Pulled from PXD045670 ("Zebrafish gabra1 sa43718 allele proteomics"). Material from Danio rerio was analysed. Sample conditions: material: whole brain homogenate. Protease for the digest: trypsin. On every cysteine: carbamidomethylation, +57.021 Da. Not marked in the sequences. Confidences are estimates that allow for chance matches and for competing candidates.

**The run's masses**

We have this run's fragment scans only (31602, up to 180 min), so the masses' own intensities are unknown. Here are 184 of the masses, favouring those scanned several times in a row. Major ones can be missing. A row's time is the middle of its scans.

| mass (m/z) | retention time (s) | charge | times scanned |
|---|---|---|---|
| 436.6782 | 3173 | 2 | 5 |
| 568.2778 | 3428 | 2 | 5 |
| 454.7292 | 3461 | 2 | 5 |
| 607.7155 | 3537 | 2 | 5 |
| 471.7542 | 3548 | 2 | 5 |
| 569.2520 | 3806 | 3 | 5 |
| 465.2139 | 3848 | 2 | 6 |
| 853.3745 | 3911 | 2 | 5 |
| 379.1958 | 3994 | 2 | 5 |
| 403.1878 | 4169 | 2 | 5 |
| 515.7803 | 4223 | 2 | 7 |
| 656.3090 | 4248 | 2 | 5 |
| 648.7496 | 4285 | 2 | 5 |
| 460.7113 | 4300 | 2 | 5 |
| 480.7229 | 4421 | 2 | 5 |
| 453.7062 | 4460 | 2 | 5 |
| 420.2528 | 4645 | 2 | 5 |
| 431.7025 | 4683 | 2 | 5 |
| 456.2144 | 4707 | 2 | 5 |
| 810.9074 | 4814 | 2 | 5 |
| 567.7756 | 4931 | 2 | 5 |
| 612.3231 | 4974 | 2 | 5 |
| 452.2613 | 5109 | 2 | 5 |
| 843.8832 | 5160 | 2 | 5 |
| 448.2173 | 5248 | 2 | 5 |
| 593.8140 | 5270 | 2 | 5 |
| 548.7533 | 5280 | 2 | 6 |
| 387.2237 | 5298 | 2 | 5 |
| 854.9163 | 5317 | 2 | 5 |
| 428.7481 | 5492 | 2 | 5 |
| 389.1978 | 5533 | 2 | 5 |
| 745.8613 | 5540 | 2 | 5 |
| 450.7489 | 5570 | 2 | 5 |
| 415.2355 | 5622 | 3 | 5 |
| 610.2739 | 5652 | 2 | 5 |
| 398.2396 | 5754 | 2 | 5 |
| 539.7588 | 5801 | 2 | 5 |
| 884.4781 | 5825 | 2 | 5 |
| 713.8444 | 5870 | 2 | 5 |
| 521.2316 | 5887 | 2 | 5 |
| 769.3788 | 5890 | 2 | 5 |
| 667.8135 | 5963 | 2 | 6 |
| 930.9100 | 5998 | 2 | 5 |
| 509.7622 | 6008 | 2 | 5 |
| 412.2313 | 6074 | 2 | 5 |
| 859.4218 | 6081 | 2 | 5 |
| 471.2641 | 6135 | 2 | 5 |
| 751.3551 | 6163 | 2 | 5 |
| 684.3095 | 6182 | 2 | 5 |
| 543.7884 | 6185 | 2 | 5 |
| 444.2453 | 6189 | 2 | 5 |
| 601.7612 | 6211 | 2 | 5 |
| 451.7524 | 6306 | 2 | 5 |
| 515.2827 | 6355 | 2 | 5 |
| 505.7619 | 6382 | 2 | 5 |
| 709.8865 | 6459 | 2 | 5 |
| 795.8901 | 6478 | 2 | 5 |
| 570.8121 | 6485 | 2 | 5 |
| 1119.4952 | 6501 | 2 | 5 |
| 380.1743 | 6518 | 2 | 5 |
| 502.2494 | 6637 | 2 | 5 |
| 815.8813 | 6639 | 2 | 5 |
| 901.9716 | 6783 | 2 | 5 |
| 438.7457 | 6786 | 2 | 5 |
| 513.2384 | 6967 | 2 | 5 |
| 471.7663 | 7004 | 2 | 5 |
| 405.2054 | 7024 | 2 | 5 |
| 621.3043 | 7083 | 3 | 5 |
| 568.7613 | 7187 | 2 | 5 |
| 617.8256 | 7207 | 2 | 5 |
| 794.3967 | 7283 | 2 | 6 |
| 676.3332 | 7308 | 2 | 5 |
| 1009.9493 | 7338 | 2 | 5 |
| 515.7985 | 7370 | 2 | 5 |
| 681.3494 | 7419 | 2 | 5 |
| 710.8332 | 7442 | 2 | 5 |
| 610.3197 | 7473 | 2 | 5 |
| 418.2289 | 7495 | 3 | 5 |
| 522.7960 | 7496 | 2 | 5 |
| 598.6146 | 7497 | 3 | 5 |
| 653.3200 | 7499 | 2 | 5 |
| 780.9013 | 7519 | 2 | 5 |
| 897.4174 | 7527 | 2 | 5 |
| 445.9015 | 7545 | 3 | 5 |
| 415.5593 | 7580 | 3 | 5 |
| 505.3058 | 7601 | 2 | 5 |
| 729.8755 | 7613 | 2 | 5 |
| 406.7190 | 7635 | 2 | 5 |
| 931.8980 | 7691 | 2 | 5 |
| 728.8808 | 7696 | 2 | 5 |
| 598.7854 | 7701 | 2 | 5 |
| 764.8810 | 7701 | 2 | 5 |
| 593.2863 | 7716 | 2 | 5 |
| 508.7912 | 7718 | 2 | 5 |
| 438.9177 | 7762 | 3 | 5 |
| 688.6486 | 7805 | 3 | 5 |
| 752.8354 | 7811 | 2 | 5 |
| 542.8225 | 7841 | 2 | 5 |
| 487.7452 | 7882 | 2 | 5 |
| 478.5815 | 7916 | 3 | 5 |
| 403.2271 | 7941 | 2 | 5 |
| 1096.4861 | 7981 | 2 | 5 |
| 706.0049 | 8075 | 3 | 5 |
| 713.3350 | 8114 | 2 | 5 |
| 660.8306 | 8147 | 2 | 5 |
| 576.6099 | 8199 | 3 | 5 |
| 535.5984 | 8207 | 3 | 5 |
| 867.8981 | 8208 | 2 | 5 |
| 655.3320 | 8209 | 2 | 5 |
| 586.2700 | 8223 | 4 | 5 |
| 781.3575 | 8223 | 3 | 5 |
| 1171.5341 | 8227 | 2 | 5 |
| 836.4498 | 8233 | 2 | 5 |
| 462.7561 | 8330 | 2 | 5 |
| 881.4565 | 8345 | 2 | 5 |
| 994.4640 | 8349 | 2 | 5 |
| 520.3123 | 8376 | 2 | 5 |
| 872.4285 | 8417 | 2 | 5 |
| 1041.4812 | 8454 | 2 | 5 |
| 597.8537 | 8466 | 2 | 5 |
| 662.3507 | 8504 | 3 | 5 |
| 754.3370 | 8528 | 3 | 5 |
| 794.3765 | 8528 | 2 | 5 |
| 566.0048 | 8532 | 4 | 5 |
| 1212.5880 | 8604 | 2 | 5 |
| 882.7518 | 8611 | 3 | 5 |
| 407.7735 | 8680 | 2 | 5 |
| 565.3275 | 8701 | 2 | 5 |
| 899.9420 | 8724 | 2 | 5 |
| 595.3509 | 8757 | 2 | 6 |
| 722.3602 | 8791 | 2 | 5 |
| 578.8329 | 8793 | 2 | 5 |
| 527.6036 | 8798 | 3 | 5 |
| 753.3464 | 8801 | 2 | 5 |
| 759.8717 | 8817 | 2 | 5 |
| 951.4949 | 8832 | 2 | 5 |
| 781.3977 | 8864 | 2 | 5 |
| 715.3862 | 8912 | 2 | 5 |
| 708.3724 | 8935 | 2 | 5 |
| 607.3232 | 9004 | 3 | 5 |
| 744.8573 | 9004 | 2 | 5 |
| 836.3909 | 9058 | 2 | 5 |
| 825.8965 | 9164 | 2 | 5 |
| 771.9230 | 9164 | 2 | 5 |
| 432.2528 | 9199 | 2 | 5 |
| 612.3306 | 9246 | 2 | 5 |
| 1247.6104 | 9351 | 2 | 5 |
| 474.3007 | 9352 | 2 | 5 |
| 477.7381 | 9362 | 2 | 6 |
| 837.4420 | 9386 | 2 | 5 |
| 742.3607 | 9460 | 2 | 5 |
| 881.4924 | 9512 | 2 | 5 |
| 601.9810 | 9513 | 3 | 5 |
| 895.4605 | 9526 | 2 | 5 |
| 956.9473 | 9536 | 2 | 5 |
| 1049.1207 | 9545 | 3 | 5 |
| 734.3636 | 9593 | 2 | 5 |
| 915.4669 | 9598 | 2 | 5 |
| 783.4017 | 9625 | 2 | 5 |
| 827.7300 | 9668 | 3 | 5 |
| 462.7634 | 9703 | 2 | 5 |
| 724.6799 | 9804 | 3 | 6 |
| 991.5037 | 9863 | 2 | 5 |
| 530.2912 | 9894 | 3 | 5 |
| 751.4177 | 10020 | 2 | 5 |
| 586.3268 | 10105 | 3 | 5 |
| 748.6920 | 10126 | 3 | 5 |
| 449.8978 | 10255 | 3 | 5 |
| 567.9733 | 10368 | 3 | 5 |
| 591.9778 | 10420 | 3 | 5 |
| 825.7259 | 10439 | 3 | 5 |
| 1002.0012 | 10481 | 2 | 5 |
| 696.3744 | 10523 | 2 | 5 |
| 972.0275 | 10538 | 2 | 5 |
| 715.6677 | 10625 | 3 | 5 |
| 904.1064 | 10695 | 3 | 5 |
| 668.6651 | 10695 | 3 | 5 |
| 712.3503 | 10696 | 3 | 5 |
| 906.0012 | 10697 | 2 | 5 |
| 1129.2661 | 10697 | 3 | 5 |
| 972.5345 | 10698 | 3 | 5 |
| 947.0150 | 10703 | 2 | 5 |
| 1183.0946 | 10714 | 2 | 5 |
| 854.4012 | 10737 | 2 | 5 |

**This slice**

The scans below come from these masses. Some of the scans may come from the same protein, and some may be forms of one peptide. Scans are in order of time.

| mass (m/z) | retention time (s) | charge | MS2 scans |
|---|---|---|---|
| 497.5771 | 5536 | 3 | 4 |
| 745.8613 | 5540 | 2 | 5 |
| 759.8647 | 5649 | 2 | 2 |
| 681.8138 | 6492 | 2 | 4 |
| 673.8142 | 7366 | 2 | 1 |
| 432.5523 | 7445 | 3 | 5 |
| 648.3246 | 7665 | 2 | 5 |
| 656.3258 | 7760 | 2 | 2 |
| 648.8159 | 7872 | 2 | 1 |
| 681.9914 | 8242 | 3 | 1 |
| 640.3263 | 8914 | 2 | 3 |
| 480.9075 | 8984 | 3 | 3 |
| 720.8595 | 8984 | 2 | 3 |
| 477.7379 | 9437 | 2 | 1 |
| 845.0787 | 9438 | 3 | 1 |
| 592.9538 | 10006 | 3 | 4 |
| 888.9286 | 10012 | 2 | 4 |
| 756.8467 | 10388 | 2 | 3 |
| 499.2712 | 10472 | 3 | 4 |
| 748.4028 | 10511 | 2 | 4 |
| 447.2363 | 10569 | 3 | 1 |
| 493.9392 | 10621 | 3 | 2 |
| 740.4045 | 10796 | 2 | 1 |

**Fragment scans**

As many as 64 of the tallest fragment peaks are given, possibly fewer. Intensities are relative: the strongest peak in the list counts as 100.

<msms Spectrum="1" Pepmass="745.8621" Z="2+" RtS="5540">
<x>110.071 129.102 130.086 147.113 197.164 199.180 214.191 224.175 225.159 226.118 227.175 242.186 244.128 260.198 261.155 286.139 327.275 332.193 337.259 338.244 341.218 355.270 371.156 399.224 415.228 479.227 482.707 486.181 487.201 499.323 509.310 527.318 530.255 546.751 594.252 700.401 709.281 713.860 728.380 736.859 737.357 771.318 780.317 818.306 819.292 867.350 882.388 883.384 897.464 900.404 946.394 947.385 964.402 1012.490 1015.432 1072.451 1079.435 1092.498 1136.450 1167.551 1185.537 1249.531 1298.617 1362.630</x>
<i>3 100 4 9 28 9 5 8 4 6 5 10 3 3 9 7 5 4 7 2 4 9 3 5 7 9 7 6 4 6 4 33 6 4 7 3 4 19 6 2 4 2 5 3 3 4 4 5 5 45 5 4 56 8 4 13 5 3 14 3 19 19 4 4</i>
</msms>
Putative peptide: KILGDPSADDM[Oxidation]ANK - very strong
From: Fast skeletal muscle myosin light polypeptide 3 (mylz3, Q9I8U7)
Annotated peaks:
m/z 129.102: y1-18
m/z 130.086: y1-17
m/z 147.113: y1
m/z 199.180: int(IL-28)
m/z 214.191: a2
m/z 224.175: b2-18
m/z 225.159: b2-17
m/z 227.175: int(IL)
m/z 242.186: b2
m/z 244.128: y2-17
m/z 261.155: y2
m/z 286.139: int(LGD)
m/z 327.275: a3
m/z 332.193: y3
m/z 337.259: b3-18
m/z 338.244: b3-17
m/z 355.270: b3
m/z 371.156: int(DPSA)
m/z 399.224: int(ILGD)
m/z 415.228: y4-64
m/z 479.227: y4
m/z 482.707: y9^2
m/z 486.181: int(PSADD)
m/z 499.323: a5
m/z 509.310: b5-18
m/z 527.318: b5
m/z 530.255: y5-64
m/z 594.252: y5
m/z 709.281: y6
m/z 713.860: precursor-64^2
m/z 736.859: precursor-18^2
m/z 737.357: precursor-18^2+i
m/z 780.317: y7
m/z 867.350: y8
m/z 897.464: b9
m/z 900.404: y9-64
m/z 946.394: y9-18
m/z 947.385: y9-17
m/z 964.402: y9
m/z 1012.490: b10
m/z 1015.432: y10-64
m/z 1072.451: y11-64
m/z 1079.435: y10
m/z 1136.450: y11
m/z 1185.537: y12-64
m/z 1249.531: y12
m/z 1298.617: y13-64
m/z 1362.630: y13

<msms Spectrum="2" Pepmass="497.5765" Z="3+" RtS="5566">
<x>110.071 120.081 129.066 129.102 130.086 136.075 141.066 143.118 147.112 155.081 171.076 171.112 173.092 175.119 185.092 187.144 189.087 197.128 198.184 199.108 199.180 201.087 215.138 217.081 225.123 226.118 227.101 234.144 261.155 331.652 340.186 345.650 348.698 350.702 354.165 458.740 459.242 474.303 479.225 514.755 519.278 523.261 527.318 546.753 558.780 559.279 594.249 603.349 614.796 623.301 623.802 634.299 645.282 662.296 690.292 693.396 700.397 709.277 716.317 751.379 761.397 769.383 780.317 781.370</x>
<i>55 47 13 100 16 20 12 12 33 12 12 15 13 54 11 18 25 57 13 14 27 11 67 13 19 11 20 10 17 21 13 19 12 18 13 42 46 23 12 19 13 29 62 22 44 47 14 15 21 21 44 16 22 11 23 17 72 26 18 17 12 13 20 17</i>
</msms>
The same neutral mass as scan 1, in a different charge state and at about the same time. Recurring here: scan 1's b5, y1, y2, y4, y5, y6 and y7.
Putative peptide: KILGDPSADDM[Oxidation]ANK - strong
From: Fast skeletal muscle myosin light polypeptide 3 (mylz3, Q9I8U7)
Annotated peaks:
m/z 129.102: y1-18
m/z 130.086: y1-17
m/z 147.112: y1
m/z 261.155: y2
m/z 479.225: y4
m/z 527.318: b5
m/z 594.249: y5
m/z 645.282: y6-64
m/z 693.396: b7-18
m/z 709.277: y6
m/z 716.317: y7-64
m/z 780.317: y7

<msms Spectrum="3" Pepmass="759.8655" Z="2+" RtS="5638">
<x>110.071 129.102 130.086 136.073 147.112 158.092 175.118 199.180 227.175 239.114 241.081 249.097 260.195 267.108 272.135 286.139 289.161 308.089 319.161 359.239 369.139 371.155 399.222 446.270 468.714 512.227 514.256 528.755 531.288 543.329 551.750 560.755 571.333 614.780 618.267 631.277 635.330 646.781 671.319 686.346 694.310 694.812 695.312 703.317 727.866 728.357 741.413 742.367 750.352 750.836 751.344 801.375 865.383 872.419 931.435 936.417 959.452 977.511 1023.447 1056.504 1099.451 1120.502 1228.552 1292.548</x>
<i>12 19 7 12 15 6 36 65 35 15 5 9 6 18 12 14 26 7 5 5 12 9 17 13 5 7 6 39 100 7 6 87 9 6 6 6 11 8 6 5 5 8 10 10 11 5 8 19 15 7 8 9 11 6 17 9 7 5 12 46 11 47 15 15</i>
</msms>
Putative peptide: ILGDPSADDM[Oxidation]ANKR - very strong
From: Fast skeletal muscle myosin light polypeptide 3 (mylz3, Q9I8U7)
Annotated peaks:
m/z 158.092: y1-17
m/z 175.118: y1
m/z 199.180: a2
m/z 227.175: b2
m/z 286.139: int(LGD)
m/z 371.155: int(DPSA)
m/z 399.222: b4
m/z 468.714: y8^2
m/z 512.227: y9^2
m/z 528.755: y10-64^2
m/z 551.750: y10-18^2
m/z 560.755: y10^2
m/z 571.333: y5-64
m/z 614.780: y12-64^2
m/z 618.267: y11^2
m/z 635.330: y5
m/z 646.781: y12^2
m/z 671.319: y13-64^2
m/z 694.310: y13-18^2
m/z 694.812: y13-17^2
m/z 695.312: y13-17^2+i
m/z 703.317: y13^2
m/z 727.866: precursor-64^2
m/z 750.352: y6
m/z 751.344: precursor-17^2
m/z 865.383: y7
m/z 872.419: y8-64
m/z 936.417: y8
m/z 959.452: y9-64
m/z 1023.447: y9
m/z 1056.504: y10-64
m/z 1120.502: y10
m/z 1228.552: y12-64
m/z 1292.548: y12

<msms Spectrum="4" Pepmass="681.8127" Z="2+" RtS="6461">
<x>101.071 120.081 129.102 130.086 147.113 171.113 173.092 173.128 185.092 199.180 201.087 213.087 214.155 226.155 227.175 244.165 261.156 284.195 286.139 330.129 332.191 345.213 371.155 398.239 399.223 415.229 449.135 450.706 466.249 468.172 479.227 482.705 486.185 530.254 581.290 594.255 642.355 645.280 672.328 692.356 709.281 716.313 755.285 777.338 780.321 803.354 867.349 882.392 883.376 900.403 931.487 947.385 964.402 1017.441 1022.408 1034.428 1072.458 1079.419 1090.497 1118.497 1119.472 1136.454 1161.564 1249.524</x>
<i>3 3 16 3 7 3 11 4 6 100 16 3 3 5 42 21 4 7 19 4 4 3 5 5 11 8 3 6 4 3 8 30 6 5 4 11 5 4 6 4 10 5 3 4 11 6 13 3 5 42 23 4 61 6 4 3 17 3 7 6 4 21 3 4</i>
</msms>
Against scan 2, this peptide measures about 128.10 Da lighter. Recurring here: scan 2's y1, y2, y4, y5, y6 and y7. Moved by the same mass: scan 2's b5 to 399.223 (b4 here).
Putative peptide: ILGDPSADDM[Oxidation]ANK - very strong
From: Fast skeletal muscle myosin light polypeptide 3 (mylz3, Q9I8U7)
Annotated peaks:
m/z 129.102: y1-18
m/z 130.086: y1-17
m/z 147.113: y1
m/z 171.113: int(LG)
m/z 185.092: int(PS)
m/z 199.180: a2
m/z 213.087: int(DP)
m/z 227.175: b2
m/z 261.156: y2
m/z 284.195: b3
m/z 286.139: int(LGD)
m/z 332.191: y3
m/z 371.155: int(DPSA)
m/z 399.223: b4
m/z 415.229: y4-64
m/z 449.135: int(ADDM[Oxidation])
m/z 450.706: y9-64^2
m/z 479.227: y4
m/z 482.705: y9^2
m/z 486.185: int(PSADD)
m/z 530.254: y5-64
m/z 594.255: y5
m/z 645.280: y6-64
m/z 709.281: y6
m/z 780.321: y7
m/z 803.354: y8-64
m/z 867.349: y8
m/z 900.403: y9-64
m/z 947.385: y9-17
m/z 964.402: y9
m/z 1072.458: y11-64
m/z 1136.454: y11
m/z 1249.524: y12

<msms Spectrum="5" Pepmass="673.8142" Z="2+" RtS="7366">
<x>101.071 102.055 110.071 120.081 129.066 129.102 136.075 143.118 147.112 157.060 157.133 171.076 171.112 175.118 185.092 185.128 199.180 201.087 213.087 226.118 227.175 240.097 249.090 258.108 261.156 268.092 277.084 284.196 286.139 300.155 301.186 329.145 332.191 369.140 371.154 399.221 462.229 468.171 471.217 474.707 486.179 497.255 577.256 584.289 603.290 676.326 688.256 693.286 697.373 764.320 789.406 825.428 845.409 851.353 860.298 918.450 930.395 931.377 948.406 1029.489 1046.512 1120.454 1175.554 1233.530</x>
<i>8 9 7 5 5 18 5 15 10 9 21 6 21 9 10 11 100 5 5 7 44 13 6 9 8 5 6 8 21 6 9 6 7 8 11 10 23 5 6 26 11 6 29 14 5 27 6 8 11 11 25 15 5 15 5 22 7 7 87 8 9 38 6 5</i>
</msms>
Against scan 4, this peptide measures about 16.00 Da lighter. Shared peaks include that scan's b2, b3, b4, y1, y2 and y3. Moved by the same mass, divided by the ion's charge: scan 4's y6 to 693.286, y7 to 764.320, y8 to 851.353, y9 to 948.406, y9^2 to 474.707.
Putative peptide: ILGDPSADDMANK - very strong
From: Fast skeletal muscle myosin light polypeptide 3 (mylz3, Q9I8U7)
Annotated peaks:
m/z 129.102: y1-18
m/z 143.118: int(LG-28)
m/z 147.112: y1
m/z 171.112: int(LG)
m/z 185.092: int(PS)
m/z 199.180: a2
m/z 213.087: int(DP)
m/z 227.175: b2
m/z 261.156: y2
m/z 284.196: b3
m/z 286.139: int(LGD)
m/z 332.191: y3
m/z 371.154: int(DPSA)
m/z 399.221: b4
m/z 474.707: y9^2
m/z 486.179: int(PSADD)
m/z 693.286: y6
m/z 764.320: y7
m/z 851.353: y8
m/z 930.395: y9-18
m/z 931.377: y9-17
m/z 948.406: y9
m/z 1120.454: y11
m/z 1233.530: y12
Probable second peptide in the scan: M[Oxidation]EGDLNEM[Oxidation]EIQLSHANR (3+, m/z 673.64): y1 175.118, b2 277.084, y4 497.255, y5 584.289, y6 697.373, y7 825.428

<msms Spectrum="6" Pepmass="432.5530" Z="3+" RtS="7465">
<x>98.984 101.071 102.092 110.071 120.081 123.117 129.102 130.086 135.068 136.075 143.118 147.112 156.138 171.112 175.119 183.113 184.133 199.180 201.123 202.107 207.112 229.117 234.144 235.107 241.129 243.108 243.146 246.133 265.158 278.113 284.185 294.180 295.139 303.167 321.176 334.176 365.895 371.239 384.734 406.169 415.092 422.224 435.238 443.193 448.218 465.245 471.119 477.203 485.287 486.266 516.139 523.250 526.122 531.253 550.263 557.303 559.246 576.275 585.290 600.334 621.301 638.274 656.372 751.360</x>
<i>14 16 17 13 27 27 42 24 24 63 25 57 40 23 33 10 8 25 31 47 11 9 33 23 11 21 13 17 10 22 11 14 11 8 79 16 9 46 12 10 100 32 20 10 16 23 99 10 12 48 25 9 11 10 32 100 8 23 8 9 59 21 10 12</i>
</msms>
Putative peptide: VAYNQVADIM[Oxidation]R - very strong
From: Fast skeletal muscle myosin light polypeptide 3 (mylz3, Q9I8U7)
Annotated peaks:
m/z 101.071: imm. Q
m/z 136.075: imm. Y
m/z 143.118: a2
m/z 171.112: b2
m/z 175.119: y1
m/z 334.176: b3
m/z 371.239: y3-64
m/z 435.238: y3
m/z 448.218: b4
m/z 486.266: y4-64
m/z 550.263: y4
m/z 557.303: y5-64
m/z 559.246: b5-17
m/z 576.275: b5
m/z 621.301: y5
m/z 656.372: y6-64

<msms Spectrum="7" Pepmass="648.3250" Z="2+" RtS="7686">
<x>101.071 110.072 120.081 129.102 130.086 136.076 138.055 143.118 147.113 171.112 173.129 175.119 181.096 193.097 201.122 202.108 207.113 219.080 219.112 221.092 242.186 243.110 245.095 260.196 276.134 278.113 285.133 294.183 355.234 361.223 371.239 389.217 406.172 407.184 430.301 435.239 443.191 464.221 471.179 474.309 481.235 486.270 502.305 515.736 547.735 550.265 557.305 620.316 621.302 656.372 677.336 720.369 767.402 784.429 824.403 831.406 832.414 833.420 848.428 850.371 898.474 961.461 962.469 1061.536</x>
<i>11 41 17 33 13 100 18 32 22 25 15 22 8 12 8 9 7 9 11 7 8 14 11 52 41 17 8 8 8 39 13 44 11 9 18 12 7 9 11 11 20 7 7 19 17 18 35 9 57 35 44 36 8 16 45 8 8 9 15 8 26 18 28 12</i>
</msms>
The same neutral mass as scan 6, at another charge, but 4 min later. Shared peaks include that scan's b2, y1, y3, y4 and y5.
Putative peptide: VAYNQVADIM[Oxidation]R - very strong
From: Fast skeletal muscle myosin light polypeptide 3 (mylz3, Q9I8U7)
Annotated peaks:
m/z 101.071: imm. Q
m/z 136.076: imm. Y
m/z 143.118: a2
m/z 171.112: b2
m/z 175.119: y1
m/z 371.239: y3-64
m/z 406.172: int(YNQ)
m/z 435.239: y3
m/z 486.270: y4-64
m/z 550.265: y4
m/z 557.305: y5-64
m/z 621.302: y5
m/z 656.372: y6-64
m/z 720.369: y6
m/z 784.429: y7-64
m/z 831.406: y7-17
m/z 832.414: y7-17+i
m/z 833.420: y7-17+2i
m/z 848.428: y7
m/z 898.474: y8-64
m/z 962.469: y8
m/z 1061.536: y9-64
Probable second peptide in the scan: M[Oxidation]WHFGPGQYR (2+, m/z 647.79): b3 471.179, y5 620.316, y6 677.336, y7 824.403, y8 961.461

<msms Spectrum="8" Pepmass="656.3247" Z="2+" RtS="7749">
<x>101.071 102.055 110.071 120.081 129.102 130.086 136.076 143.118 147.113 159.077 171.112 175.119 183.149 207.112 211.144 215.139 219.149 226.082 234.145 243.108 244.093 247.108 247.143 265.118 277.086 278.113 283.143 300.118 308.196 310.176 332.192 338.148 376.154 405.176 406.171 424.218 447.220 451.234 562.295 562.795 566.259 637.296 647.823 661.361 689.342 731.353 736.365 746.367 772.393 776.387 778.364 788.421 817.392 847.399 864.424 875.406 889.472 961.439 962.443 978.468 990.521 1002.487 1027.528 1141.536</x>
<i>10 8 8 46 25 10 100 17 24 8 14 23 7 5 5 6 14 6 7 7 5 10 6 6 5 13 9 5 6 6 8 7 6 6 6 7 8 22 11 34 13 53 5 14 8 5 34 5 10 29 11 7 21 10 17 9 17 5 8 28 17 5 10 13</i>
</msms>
Relative to scan 6, the neutral mass is about 16.00 Da heavier. Shared peaks include that scan's b2 and y1. Shifted by that mass: that scan's y3 to 451.234, y4 to 566.259, y5 to 637.296.
Putative peptide: VAYNQVADIM[Dioxidation]R - strong
From: Fast skeletal muscle myosin light polypeptide 3 (mylz3, Q9I8U7)
Annotated peaks:
m/z 101.071: imm. Q
m/z 136.076: imm. Y
m/z 143.118: a2
m/z 171.112: b2
m/z 175.119: y1
m/z 338.148: y2
m/z 406.171: int(YNQ)
m/z 451.234: y3
m/z 566.259: y4
m/z 637.296: y5
m/z 736.365: y6
m/z 847.399: y7-17
m/z 864.424: y7
m/z 961.439: y8-17
m/z 978.468: y8
m/z 1141.536: y9

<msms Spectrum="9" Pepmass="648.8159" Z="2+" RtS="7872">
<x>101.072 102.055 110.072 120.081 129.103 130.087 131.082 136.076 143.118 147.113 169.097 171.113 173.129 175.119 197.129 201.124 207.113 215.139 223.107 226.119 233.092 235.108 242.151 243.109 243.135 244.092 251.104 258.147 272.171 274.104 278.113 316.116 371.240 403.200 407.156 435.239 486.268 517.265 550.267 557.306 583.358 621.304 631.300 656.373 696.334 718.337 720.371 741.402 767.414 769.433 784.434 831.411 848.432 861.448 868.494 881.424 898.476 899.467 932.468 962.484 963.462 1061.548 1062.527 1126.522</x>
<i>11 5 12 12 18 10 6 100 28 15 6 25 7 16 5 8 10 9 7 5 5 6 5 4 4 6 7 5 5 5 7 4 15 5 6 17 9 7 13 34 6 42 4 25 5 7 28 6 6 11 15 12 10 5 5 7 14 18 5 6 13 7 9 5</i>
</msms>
Relative to scan 6, the neutral mass is about 0.98 Da heavier. Recurring here: that scan's b2, y1, y3, y4 and y5.
Putative peptide: VAYN[Deamidated]QVADIM[Oxidation]R - very strong
From: Fast skeletal muscle myosin light polypeptide 3 (mylz3, Q9I8U7)
Annotated peaks:
m/z 101.072: imm. Q
m/z 136.076: imm. Y
m/z 143.118: a2
m/z 171.113: b2
m/z 175.119: y1
m/z 207.113: int(AY-28)
m/z 235.108: int(AY)
m/z 244.092: int(N[Deamidated]Q)
m/z 371.240: y3-64
m/z 407.156: int(YN[Deamidated]Q)
m/z 435.239: y3
m/z 486.268: y4-64
m/z 550.267: y4
m/z 557.306: y5-64
m/z 621.304: y5
m/z 656.373: y6-64
m/z 720.371: y6
m/z 784.434: y7-64
m/z 831.411: y7-17
m/z 848.432: y7
m/z 963.462: y8
m/z 1062.527: y9-64
m/z 1126.522: y9

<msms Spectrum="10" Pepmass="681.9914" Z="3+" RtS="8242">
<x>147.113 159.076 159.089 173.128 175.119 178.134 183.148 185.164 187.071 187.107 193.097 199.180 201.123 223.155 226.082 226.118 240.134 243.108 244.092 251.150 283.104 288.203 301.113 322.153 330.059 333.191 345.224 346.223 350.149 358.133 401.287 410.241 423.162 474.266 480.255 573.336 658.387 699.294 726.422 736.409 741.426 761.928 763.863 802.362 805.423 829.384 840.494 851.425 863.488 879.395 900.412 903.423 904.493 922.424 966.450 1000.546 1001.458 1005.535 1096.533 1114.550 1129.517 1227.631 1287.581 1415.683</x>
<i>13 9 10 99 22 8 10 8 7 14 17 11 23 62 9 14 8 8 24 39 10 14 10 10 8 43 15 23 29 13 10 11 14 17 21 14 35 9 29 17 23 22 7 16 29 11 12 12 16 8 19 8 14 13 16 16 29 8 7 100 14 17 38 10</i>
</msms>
Putative peptide: TVDANQKGTYDDYVEGLR - very strong
From: Fast skeletal muscle myosin light polypeptide 3 (mylz3, Q9I8U7)
Annotated peaks:
m/z 173.128: a2
m/z 175.119: y1
m/z 201.123: b2
m/z 288.203: y2
m/z 301.113: int(DAN)
m/z 345.224: y3
m/z 474.266: y4
m/z 573.336: y5
m/z 763.863: y13-17^2
m/z 829.384: y14^2
m/z 851.425: y7
m/z 922.424: y16^2
m/z 966.450: y8
m/z 1129.517: y9
m/z 1287.581: y11
m/z 1415.683: y12

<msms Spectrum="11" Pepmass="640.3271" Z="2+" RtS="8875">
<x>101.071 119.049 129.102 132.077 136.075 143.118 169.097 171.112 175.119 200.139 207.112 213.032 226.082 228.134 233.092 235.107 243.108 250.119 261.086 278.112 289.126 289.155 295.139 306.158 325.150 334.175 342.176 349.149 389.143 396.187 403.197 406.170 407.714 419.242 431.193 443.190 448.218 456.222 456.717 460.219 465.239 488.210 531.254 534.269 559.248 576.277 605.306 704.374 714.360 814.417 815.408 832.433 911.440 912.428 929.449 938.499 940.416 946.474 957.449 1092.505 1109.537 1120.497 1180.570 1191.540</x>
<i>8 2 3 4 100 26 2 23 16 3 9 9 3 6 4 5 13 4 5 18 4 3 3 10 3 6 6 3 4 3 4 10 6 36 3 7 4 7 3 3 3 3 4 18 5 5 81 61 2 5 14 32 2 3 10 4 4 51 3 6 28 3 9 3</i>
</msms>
Compared with scan 7, this peptide measures about 16.00 Da lighter. The peaks in common include scan 7's b2 and y1. Moved by the same mass: scan 7's y3 to 419.242, y4 to 534.269, y5 to 605.306, y6 to 704.374, y7 to 832.433.
Putative peptide: VAYNQVADIMR - very strong
From: Fast skeletal muscle myosin light polypeptide 3 (mylz3, Q9I8U7)
Annotated peaks:
m/z 101.071: imm. Q
m/z 136.075: imm. Y
m/z 143.118: a2
m/z 171.112: b2
m/z 175.119: y1
m/z 200.139: int(QV-28)
m/z 207.112: int(AY-28)
m/z 228.134: int(QV)
m/z 235.107: int(AY)
m/z 243.108: int(NQ)
m/z 250.119: int(YN-28)
m/z 278.112: int(YN)
m/z 306.158: y2
m/z 334.175: b3
m/z 342.176: int(NQV)
m/z 349.149: int(AYN)
m/z 406.170: int(YNQ)
m/z 407.714: y7-18^2
m/z 419.242: y3
m/z 431.193: b4-17
m/z 448.218: b4
m/z 534.269: y4
m/z 559.248: b5-17
m/z 576.277: b5
m/z 605.306: y5
m/z 704.374: y6
m/z 814.417: y7-18
m/z 815.408: y7-17
m/z 832.433: y7
m/z 929.449: y8-17
m/z 946.474: y8
m/z 1092.505: y9-17
m/z 1109.537: y9
m/z 1180.570: y10

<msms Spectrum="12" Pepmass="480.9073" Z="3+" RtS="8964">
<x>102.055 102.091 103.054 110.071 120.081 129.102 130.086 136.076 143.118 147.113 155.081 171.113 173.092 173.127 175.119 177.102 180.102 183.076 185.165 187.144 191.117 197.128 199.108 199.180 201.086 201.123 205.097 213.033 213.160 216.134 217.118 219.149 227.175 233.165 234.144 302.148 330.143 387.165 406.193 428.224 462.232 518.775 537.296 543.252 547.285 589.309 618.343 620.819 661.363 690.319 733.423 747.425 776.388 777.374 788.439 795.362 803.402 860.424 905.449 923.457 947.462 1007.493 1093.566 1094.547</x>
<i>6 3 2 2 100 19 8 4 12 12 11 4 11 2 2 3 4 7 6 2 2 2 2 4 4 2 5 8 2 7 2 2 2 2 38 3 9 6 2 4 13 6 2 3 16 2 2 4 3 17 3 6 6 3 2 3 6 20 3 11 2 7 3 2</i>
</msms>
Putative peptide: EAFGLFDRVGDSK - very strong
From: Fast skeletal muscle myosin light polypeptide 3 (mylz3, Q9I8U7)
Annotated peaks:
m/z 102.055: a1
m/z 120.081: imm. F
m/z 129.102: y1-18
m/z 130.086: y1-17
m/z 143.118: int(GL-28)
m/z 147.113: y1
m/z 171.113: int(GL)
m/z 173.092: a2
m/z 177.102: int(FG-28)
m/z 183.076: b2-18
m/z 201.086: b2
m/z 205.097: int(FG)
m/z 216.134: y2-18
m/z 217.118: y2-17
m/z 234.144: y2
m/z 330.143: b3-18
m/z 387.165: b4-18
m/z 406.193: y4
m/z 428.224: int(DRVG)
m/z 462.232: y8^2
m/z 518.775: y9^2
m/z 547.285: y10^2
m/z 620.819: y11^2
m/z 661.363: y6
m/z 776.388: y7
m/z 905.449: y8-18
m/z 923.457: y8
m/z 1093.566: y10

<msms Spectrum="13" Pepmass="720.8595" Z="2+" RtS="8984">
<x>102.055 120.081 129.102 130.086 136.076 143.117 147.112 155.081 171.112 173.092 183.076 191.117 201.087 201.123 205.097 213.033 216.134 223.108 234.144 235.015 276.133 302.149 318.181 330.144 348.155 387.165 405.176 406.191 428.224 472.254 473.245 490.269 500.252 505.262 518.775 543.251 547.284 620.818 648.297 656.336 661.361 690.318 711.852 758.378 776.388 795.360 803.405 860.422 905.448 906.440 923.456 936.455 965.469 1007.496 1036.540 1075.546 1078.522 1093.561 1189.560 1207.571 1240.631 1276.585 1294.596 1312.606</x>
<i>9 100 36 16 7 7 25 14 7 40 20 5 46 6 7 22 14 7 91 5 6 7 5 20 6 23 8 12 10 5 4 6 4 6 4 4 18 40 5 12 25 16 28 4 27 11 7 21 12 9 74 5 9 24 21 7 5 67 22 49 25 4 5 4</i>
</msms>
The same neutral mass as scan 12, in a different charge state and at about the same time. Recurring here: scan 12's y4, y6, y7, y8, y9^2, y10, y10^2 and y11^2.
Putative peptide: EAFGLFDRVGDSK - very strong
From: Fast skeletal muscle myosin light polypeptide 3 (mylz3, Q9I8U7)
Annotated peaks:
m/z 102.055: a1
m/z 120.081: imm. F
m/z 129.102: y1-18
m/z 130.086: y1-17
m/z 143.117: int(GL-28)
m/z 147.112: y1
m/z 171.112: int(GL)
m/z 173.092: a2
m/z 183.076: b2-18
m/z 201.087: b2
m/z 205.097: int(FG)
m/z 216.134: y2-18
m/z 234.144: y2
m/z 276.133: int(AFG)
m/z 318.181: int(FGL)
m/z 330.144: b3-18
m/z 348.155: b3
m/z 387.165: b4-18
m/z 405.176: b4
m/z 406.191: y4
m/z 428.224: int(DRVG)
m/z 500.252: b5-18
m/z 505.262: y5
m/z 518.775: y9^2
m/z 547.284: y10^2
m/z 620.818: y11^2
m/z 656.336: y12^2
m/z 661.361: y6
m/z 711.852: precursor-18^2
m/z 758.378: y7-18
m/z 776.388: y7
m/z 905.448: y8-18
m/z 923.456: y8
m/z 936.455: b8
m/z 1036.540: y9
m/z 1075.546: y10-18
m/z 1093.561: y10
m/z 1189.560: b11-18
m/z 1207.571: b11
m/z 1240.631: y11
m/z 1276.585: b12-18
m/z 1294.596: b12

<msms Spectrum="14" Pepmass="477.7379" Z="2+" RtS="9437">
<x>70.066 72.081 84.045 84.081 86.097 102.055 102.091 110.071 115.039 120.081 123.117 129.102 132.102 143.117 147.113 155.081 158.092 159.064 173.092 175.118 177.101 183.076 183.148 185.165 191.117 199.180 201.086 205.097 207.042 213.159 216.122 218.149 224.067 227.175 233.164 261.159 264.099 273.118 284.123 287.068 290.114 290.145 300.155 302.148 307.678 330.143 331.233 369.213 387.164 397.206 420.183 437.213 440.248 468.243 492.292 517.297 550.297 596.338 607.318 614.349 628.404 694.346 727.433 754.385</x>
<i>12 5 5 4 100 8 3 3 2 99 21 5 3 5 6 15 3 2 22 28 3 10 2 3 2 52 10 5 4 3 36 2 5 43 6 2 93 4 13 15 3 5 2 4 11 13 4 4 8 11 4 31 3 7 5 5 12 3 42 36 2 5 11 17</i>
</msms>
Against scan 12, the neutral mass is about 486.24 Da lighter. The peaks in common include scan 12's b2. Shifted by that mass: that scan's y6 to 175.118 (y1 here), y7 to 290.145 (y2 here), y8 to 437.213 (y3 here), y10 to 607.318 (y5 here).
Putative peptide: EAFGLFDR - very strong
From: Fast skeletal muscle myosin light polypeptide 3 (mylz3, Q9I8U7)
Annotated peaks:
m/z 84.045: imm. E-18
m/z 86.097: imm. L/I
m/z 102.055: a1
m/z 120.081: imm. F
m/z 158.092: y1-17
m/z 173.092: a2
m/z 175.118: y1
m/z 177.101: int(FG-28)
m/z 183.076: b2-18
m/z 201.086: b2
m/z 205.097: int(FG)
m/z 233.164: int(LF-28)
m/z 261.159: int(LF)
m/z 273.118: y2-17
m/z 290.145: y2
m/z 330.143: b3-18
m/z 387.164: b4-18
m/z 420.183: y3-17
m/z 437.213: y3
m/z 550.297: y4
m/z 607.318: y5
m/z 754.385: y6

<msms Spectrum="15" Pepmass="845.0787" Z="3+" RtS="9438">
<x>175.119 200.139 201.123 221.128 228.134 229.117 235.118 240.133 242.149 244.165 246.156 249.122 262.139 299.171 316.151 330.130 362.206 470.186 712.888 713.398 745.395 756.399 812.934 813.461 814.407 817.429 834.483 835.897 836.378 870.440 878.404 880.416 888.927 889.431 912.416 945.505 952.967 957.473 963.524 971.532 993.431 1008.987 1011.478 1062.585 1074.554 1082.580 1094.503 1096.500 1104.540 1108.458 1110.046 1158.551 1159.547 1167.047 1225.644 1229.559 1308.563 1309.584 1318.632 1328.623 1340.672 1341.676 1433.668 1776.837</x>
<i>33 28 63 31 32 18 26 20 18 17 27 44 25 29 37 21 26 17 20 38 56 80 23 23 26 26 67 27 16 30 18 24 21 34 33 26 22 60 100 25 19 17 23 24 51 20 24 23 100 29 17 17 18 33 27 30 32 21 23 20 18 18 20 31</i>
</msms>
Against scan 10, the neutral mass is about 489.26 Da heavier. Recurring here: that scan's b2. Shifted by that mass: that scan's y3 to 834.483 (y7 here), y4 to 963.524 (y8 here), y5 to 1062.585 (y9 here), y7 to 1340.672 (y11 here), y11 to 1776.837 (y15 here).
Putative peptide: TVDANQKGTYDDYVEGLRVFDK - very strong
From: Fast skeletal muscle myosin light polypeptide 3 (mylz3, Q9I8U7)
Annotated peaks:
m/z 201.123: b2
m/z 262.139: y2
m/z 316.151: b3
m/z 814.407: b8
m/z 834.483: y7
m/z 880.416: y15-17^2
m/z 888.927: y15^2
m/z 889.431: y15^2+i
m/z 945.505: y8-18
m/z 952.967: y16^2
m/z 963.524: y8
m/z 1062.585: y9
m/z 1158.551: y20-17^2
m/z 1167.047: y20^2
m/z 1225.644: y10
m/z 1308.563: b12
m/z 1340.672: y11
m/z 1341.676: y11+i
m/z 1776.837: y15
Probable second peptide in the scan: SAVDDVFSNPANIDAR (2+, m/z 845.90): y1 175.119, y2 246.156, y7 756.399, y8 870.440, y9 957.473, y10 1104.540, y12 1318.632, y13 1433.668

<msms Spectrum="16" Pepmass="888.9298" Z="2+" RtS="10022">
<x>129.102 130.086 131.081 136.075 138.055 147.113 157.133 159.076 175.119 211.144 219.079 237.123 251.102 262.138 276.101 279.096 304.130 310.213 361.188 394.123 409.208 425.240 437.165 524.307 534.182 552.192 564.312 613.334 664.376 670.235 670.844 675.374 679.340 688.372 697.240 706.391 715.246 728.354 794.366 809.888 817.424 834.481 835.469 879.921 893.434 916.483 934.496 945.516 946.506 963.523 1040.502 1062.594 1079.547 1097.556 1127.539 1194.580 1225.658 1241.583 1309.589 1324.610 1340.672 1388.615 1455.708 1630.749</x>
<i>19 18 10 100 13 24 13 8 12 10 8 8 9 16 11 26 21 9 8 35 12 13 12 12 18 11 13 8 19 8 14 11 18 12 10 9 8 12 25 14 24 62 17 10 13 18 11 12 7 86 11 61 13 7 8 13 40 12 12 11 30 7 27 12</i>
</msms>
Relative to scan 15, the neutral mass is about 756.37 Da lighter. Shared peaks include scan 15's y2, y7, y8, y9, y10 and y11. Shifted by that mass: scan 15's b12 to 552.192 (b5 here).
Putative peptide: GTYDDYVEGLRVFDK - very strong
From: Fast skeletal muscle myosin light polypeptide 3 (mylz3, Q9I8U7)
Annotated peaks:
m/z 129.102: y1-18
m/z 130.086: y1-17
m/z 131.081: a2
m/z 136.075: imm. Y
m/z 147.113: y1
m/z 159.076: b2
m/z 251.102: int(YD-28)
m/z 262.138: y2
m/z 279.096: int(YD)
m/z 304.130: b3-18
m/z 394.123: int(YDD)
m/z 409.208: y3
m/z 437.165: b4
m/z 534.182: b5-18
m/z 552.192: b5
m/z 613.334: y10^2
m/z 664.376: y5
m/z 670.844: y11^2
m/z 697.240: b6-18
m/z 715.246: b6
m/z 728.354: y12^2
m/z 809.888: y13^2
m/z 834.481: y7
m/z 879.921: precursor-18^2
m/z 945.516: y8-18
m/z 946.506: y8-17
m/z 963.523: y8
m/z 1062.594: y9
m/z 1225.658: y10
m/z 1340.672: y11
m/z 1455.708: y12
m/z 1630.749: b14

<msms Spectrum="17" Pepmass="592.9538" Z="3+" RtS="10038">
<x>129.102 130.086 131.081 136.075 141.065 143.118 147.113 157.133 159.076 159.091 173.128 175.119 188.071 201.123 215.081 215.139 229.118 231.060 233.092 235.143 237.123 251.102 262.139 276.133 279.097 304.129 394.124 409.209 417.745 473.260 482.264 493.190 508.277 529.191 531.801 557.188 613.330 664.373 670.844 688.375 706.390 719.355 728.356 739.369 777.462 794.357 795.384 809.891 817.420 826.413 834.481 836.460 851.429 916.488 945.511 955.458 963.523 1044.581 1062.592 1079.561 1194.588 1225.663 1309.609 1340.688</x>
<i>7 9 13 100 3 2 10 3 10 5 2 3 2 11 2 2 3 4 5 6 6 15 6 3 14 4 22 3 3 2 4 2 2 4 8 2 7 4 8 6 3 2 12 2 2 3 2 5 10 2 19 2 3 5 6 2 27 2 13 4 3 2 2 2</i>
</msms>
The same neutral mass as scan 16, in a different charge state and at about the same time. Shared peaks include that scan's y8, y9, y10, y10^2, y11, y11^2, y12^2 and y13^2.
Putative peptide: GTYDDYVEGLRVFDK - very strong
From: Fast skeletal muscle myosin light polypeptide 3 (mylz3, Q9I8U7)
Annotated peaks:
m/z 129.102: y1-18
m/z 130.086: y1-17
m/z 131.081: a2
m/z 136.075: imm. Y
m/z 141.065: b2-18
m/z 147.113: y1
m/z 159.076: b2
m/z 201.123: int(VE-28)
m/z 229.118: int(VE)
m/z 231.060: int(DD)
m/z 251.102: int(YD-28)
m/z 262.139: y2
m/z 279.097: int(YD)
m/z 304.129: b3-18
m/z 394.124: int(YDD)
m/z 409.209: y3
m/z 417.745: y7^2
m/z 473.260: y8-18^2
m/z 482.264: y8^2
m/z 493.190: int(DDYV)
m/z 508.277: y4
m/z 531.801: y9^2
m/z 557.188: int(YDDY)
m/z 613.330: y10^2
m/z 664.373: y5
m/z 670.844: y11^2
m/z 719.355: y12-18^2
m/z 728.356: y12^2
m/z 777.462: y6
m/z 809.891: y13^2
m/z 834.481: y7
m/z 945.511: y8-18
m/z 963.523: y8
m/z 1044.581: y9-18
m/z 1062.592: y9
m/z 1225.663: y10
m/z 1340.688: y11

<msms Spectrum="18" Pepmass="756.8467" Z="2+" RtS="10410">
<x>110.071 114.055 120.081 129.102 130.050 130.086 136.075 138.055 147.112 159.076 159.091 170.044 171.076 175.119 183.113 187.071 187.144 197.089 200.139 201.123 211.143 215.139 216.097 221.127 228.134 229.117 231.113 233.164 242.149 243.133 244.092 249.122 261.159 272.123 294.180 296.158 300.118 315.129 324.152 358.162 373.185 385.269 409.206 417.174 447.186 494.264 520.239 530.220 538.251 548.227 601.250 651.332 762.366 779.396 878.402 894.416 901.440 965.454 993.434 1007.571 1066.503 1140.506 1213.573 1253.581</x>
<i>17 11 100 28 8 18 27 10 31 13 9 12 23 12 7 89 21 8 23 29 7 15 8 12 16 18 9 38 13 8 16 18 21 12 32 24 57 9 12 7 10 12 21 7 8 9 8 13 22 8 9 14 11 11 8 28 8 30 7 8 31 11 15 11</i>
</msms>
Putative peptide: [Acetyl]-AGEFTADQIEDFK - very strong
From: Fast skeletal muscle myosin light polypeptide 3 (mylz3, Q9I8U7)
Annotated peaks:
m/z 114.055: b1
m/z 120.081: imm. F
m/z 129.102: y1-18
m/z 130.086: y1-17
m/z 147.112: y1
m/z 159.076: int(GE-28)
m/z 171.076: b2
m/z 187.071: int(GE)
m/z 215.139: int(IE-28)
m/z 216.097: int(DQ-28)
m/z 221.127: int(FT-28)
m/z 231.113: int(FT-18)
m/z 242.149: int(QI)
m/z 243.133: int(IE)
m/z 244.092: int(DQ)
m/z 249.122: int(FT)
m/z 272.123: a3
m/z 294.180: y2
m/z 300.118: b3
m/z 315.129: int(ADQ)
m/z 358.162: int(IED)
m/z 409.206: y3
m/z 447.186: b4
m/z 520.239: y4-18
m/z 530.220: b5-18
m/z 538.251: y4
m/z 651.332: y5
m/z 762.366: y6-17
m/z 779.396: y6
m/z 894.416: y7
m/z 965.454: y8
m/z 1066.503: y9
m/z 1213.573: y10

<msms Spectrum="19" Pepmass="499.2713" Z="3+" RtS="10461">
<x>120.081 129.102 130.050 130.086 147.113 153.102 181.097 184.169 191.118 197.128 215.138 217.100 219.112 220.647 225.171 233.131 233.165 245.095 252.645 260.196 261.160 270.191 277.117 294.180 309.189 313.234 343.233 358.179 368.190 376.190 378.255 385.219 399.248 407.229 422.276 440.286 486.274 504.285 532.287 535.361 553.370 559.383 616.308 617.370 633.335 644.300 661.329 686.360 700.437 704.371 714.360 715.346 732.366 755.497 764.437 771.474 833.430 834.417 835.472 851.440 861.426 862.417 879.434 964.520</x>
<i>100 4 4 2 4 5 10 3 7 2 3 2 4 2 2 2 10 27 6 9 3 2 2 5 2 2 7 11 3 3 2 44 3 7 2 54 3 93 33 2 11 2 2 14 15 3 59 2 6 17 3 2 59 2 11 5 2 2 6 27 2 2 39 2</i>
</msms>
Putative peptide: RIDFEAFLPM[Oxidation]LK - very strong
From: Fast skeletal muscle myosin light polypeptide 3 (mylz3, Q9I8U7)
Annotated peaks:
m/z 120.081: imm. F
m/z 129.102: y1-18
m/z 130.086: y1-17
m/z 147.113: y1
m/z 191.118: int(AF-28)
m/z 217.100: int(PM[Oxidation]-28)
m/z 219.112: int(AF)
m/z 220.647: y4-64^2
m/z 233.165: int(FL-28)
m/z 245.095: int(PM[Oxidation])
m/z 252.645: y4^2
m/z 260.196: y2
m/z 261.160: int(FL)
m/z 270.191: b2
m/z 277.117: int(FE)
m/z 309.189: y5^2
m/z 343.233: y3-64
m/z 358.179: int(LPM[Oxidation])
m/z 368.190: b3-17
m/z 385.219: b3
m/z 407.229: y3
m/z 440.286: y4-64
m/z 486.274: y4-18
m/z 504.285: y4
m/z 532.287: b4
m/z 553.370: y5-64
m/z 617.370: y5
m/z 633.335: a5
m/z 644.300: b5-17
m/z 661.329: b5
m/z 700.437: y6-64
m/z 704.371: a6
m/z 714.360: b6-18
m/z 715.346: b6-17
m/z 732.366: b6
m/z 764.437: y6
m/z 771.474: y7-64
m/z 835.472: y7
m/z 851.440: a7
m/z 861.426: b7-18
m/z 879.434: b7
m/z 964.520: y8

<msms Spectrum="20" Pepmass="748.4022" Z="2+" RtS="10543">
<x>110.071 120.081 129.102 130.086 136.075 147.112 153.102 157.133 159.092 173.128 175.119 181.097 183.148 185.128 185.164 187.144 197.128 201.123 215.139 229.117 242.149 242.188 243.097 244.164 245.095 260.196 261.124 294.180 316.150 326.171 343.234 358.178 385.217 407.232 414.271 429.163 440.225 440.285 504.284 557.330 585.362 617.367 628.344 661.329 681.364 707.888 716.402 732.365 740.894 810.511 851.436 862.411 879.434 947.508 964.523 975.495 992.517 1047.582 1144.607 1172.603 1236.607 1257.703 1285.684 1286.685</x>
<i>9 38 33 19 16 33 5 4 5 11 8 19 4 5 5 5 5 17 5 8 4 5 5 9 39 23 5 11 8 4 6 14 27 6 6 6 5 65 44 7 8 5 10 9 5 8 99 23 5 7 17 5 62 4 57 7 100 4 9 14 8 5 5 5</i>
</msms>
Same neutral mass as scan 19, in a different charge state. Shared peaks include scan 19's b6, b7, y1, y2, y3, y4, y5 and y8.
Putative peptide: RIDFEAFLPM[Oxidation]LK - very strong
From: Fast skeletal muscle myosin light polypeptide 3 (mylz3, Q9I8U7)
Annotated peaks:
m/z 120.081: imm. F
m/z 129.102: y1-18
m/z 130.086: y1-17
m/z 147.112: y1
m/z 201.123: int(ID-28)
m/z 229.117: int(ID)
m/z 242.188: y2-18
m/z 245.095: int(PM[Oxidation])
m/z 260.196: y2
m/z 261.124: int(M[Oxidation]L)
m/z 343.234: y3-64
m/z 358.178: int(LPM[Oxidation])
m/z 385.217: b3
m/z 407.232: y3
m/z 440.225: b7^2
m/z 440.285: y4-64
m/z 504.284: y4
m/z 617.367: y5
m/z 661.329: b5
m/z 716.402: precursor-64^2
m/z 732.365: b6
m/z 851.436: a7
m/z 862.411: b7-17
m/z 879.434: b7
m/z 964.523: y8
m/z 975.495: b8-17
m/z 992.517: b8
m/z 1047.582: y9-64
m/z 1172.603: b10-64
m/z 1236.607: b10
m/z 1285.684: b11-64
m/z 1286.685: b11-64+i

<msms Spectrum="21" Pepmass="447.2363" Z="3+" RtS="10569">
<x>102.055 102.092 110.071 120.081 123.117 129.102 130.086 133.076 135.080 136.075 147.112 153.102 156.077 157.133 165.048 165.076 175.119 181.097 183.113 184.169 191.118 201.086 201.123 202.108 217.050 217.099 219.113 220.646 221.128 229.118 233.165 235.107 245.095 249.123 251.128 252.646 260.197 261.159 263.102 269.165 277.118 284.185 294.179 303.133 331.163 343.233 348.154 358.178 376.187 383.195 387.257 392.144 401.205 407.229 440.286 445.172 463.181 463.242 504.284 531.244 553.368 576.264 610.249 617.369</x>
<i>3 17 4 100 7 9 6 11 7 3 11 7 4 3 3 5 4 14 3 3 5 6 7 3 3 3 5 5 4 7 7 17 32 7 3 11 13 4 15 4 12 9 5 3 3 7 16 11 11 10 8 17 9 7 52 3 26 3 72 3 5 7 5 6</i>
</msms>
Compared with scan 20, the neutral mass is about 156.10 Da lighter. Recurring here: that scan's y1, y2, y3, y4 and y5. Moved by the same mass: scan 20's b3 to 229.118 (b2 here), b6 to 576.264 (b5 here).
Putative peptide: IDFEAFLPM[Oxidation]LK - very strong
From: Fast skeletal muscle myosin light polypeptide 3 (mylz3, Q9I8U7)
Annotated peaks:
m/z 102.055: imm. E
m/z 120.081: imm. F
m/z 129.102: y1-18
m/z 130.086: y1-17
m/z 147.112: y1
m/z 201.123: a2
m/z 220.646: y4-64^2
m/z 229.118: b2
m/z 252.646: y4^2
m/z 260.197: y2
m/z 343.233: y3-64
m/z 348.154: int(FEA)
m/z 358.178: b3-18
m/z 376.187: b3
m/z 392.144: int(DFE)
m/z 407.229: y3
m/z 440.286: y4-64
m/z 463.181: int(DFEA)
m/z 504.284: y4
m/z 553.368: y5-64
m/z 576.264: b5
m/z 617.369: y5

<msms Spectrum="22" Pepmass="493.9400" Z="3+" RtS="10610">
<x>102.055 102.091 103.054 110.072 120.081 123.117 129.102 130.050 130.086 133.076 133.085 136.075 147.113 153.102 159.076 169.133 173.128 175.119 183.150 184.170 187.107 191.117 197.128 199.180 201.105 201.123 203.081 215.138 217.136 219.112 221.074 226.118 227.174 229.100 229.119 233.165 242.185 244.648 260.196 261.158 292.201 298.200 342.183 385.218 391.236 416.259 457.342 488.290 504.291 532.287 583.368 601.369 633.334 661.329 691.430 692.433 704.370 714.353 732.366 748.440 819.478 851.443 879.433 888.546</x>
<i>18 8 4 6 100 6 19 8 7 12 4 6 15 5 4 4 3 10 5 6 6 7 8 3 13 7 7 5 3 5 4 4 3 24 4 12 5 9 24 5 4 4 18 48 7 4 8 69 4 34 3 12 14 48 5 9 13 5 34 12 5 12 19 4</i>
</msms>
Compared with scan 20, this peptide measures about 15.99 Da lighter. Recurring here: that scan's b3, b5, b6, b7, y1 and y2. Moved by the same mass: scan 20's y3 to 391.236, y4 to 488.290, y5 to 601.369.
Putative peptide: RIDFEAFLPMLK - very strong
From: Fast skeletal muscle myosin light polypeptide 3 (mylz3, Q9I8U7)
Annotated peaks:
m/z 102.055: imm. E
m/z 120.081: imm. F
m/z 129.102: y1-18
m/z 130.086: y1-17
m/z 147.113: y1
m/z 191.117: int(AF-28)
m/z 201.105: int(PM-28)
m/z 201.123: int(ID-28)
m/z 219.112: int(AF)
m/z 229.100: int(PM)
m/z 229.119: int(ID)
m/z 233.165: int(FL-28)
m/z 242.185: y2-18
m/z 244.648: y4^2
m/z 260.196: y2
m/z 261.158: int(FL)
m/z 342.183: int(LPM)
m/z 385.218: b3
m/z 391.236: y3
m/z 488.290: y4
m/z 504.291: a4
m/z 532.287: b4
m/z 601.369: y5
m/z 633.334: a5
m/z 661.329: b5
m/z 704.370: a6
m/z 714.353: b6-18
m/z 732.366: b6
m/z 748.440: y6
m/z 819.478: y7
m/z 851.443: a7
m/z 879.433: b7

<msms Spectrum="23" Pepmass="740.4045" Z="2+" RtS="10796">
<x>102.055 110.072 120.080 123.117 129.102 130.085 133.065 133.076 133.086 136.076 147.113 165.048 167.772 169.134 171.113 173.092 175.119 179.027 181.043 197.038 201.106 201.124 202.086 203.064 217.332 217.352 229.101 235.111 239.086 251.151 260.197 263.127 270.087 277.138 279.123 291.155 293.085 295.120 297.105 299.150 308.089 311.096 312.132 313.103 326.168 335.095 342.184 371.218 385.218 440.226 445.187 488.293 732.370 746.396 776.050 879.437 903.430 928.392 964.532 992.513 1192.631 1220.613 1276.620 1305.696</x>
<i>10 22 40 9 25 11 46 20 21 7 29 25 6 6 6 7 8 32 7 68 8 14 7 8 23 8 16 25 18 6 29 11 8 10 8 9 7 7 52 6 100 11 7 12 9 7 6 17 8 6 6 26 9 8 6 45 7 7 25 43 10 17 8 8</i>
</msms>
The same neutral mass as scan 22, in a different charge state, but 3 min later. The peaks in common include scan 22's b3, b6, b7, y1, y2 and y4.
Putative peptide: RIDFEAFLPMLK - very strong
From: Fast skeletal muscle myosin light polypeptide 3 (mylz3, Q9I8U7)
Annotated peaks:
m/z 102.055: imm. E
m/z 120.080: imm. F
m/z 129.102: y1-18
m/z 130.085: y1-17
m/z 147.113: y1
m/z 260.197: y2
m/z 342.184: int(LPM)
m/z 385.218: b3
m/z 440.226: b7^2
m/z 488.293: y4
m/z 732.370: b6
m/z 879.437: b7
m/z 992.513: b8
m/z 1220.613: b10
m/z 1305.696: y11-18

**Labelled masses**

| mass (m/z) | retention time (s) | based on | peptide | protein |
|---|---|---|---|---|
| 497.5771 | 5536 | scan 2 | KILGDPSADDM[Oxidation]ANK | mylz3 |
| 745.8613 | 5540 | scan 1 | KILGDPSADDM[Oxidation]ANK | mylz3 |
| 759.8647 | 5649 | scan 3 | ILGDPSADDM[Oxidation]ANKR | mylz3 |
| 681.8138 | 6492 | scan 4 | ILGDPSADDM[Oxidation]ANK | mylz3 |
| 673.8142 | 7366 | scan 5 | ILGDPSADDMANK | mylz3 |
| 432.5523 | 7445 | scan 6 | VAYNQVADIM[Oxidation]R | mylz3 |
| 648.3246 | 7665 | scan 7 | VAYNQVADIM[Oxidation]R | mylz3 |
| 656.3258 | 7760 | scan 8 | VAYNQVADIM[Dioxidation]R | mylz3 |
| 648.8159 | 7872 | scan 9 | VAYN[Deamidated]QVADIM[Oxidation]R | mylz3 |
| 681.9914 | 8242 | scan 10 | TVDANQKGTYDDYVEGLR | mylz3 |
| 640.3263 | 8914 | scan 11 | VAYNQVADIMR | mylz3 |
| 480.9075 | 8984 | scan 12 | EAFGLFDRVGDSK | mylz3 |
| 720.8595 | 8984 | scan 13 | EAFGLFDRVGDSK | mylz3 |
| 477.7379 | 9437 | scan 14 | EAFGLFDR | mylz3 |
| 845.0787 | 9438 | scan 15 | TVDANQKGTYDDYVEGLRVFDK | mylz3 |
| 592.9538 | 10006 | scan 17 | GTYDDYVEGLRVFDK | mylz3 |
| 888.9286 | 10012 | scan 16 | GTYDDYVEGLRVFDK | mylz3 |
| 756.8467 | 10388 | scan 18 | [Acetyl]-AGEFTADQIEDFK | mylz3 |
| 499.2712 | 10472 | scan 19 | RIDFEAFLPM[Oxidation]LK | mylz3 |
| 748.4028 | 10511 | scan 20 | RIDFEAFLPM[Oxidation]LK | mylz3 |
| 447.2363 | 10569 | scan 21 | IDFEAFLPM[Oxidation]LK | mylz3 |
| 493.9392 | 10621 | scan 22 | RIDFEAFLPMLK | mylz3 |
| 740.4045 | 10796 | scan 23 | RIDFEAFLPMLK | mylz3 |

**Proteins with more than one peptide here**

- Scans 1, 2, 3, 4, 5, 6, 7, 8, 9, 10, 11, 12, 13, 14, 15, 16, 17, 18, 19, 20, 21, 22 and 23: 12 peptides of Fast skeletal muscle myosin light polypeptide 3 (mylz3, Q9I8U7). These scans cover residues 2-38 and 51-98 of its 151 residues.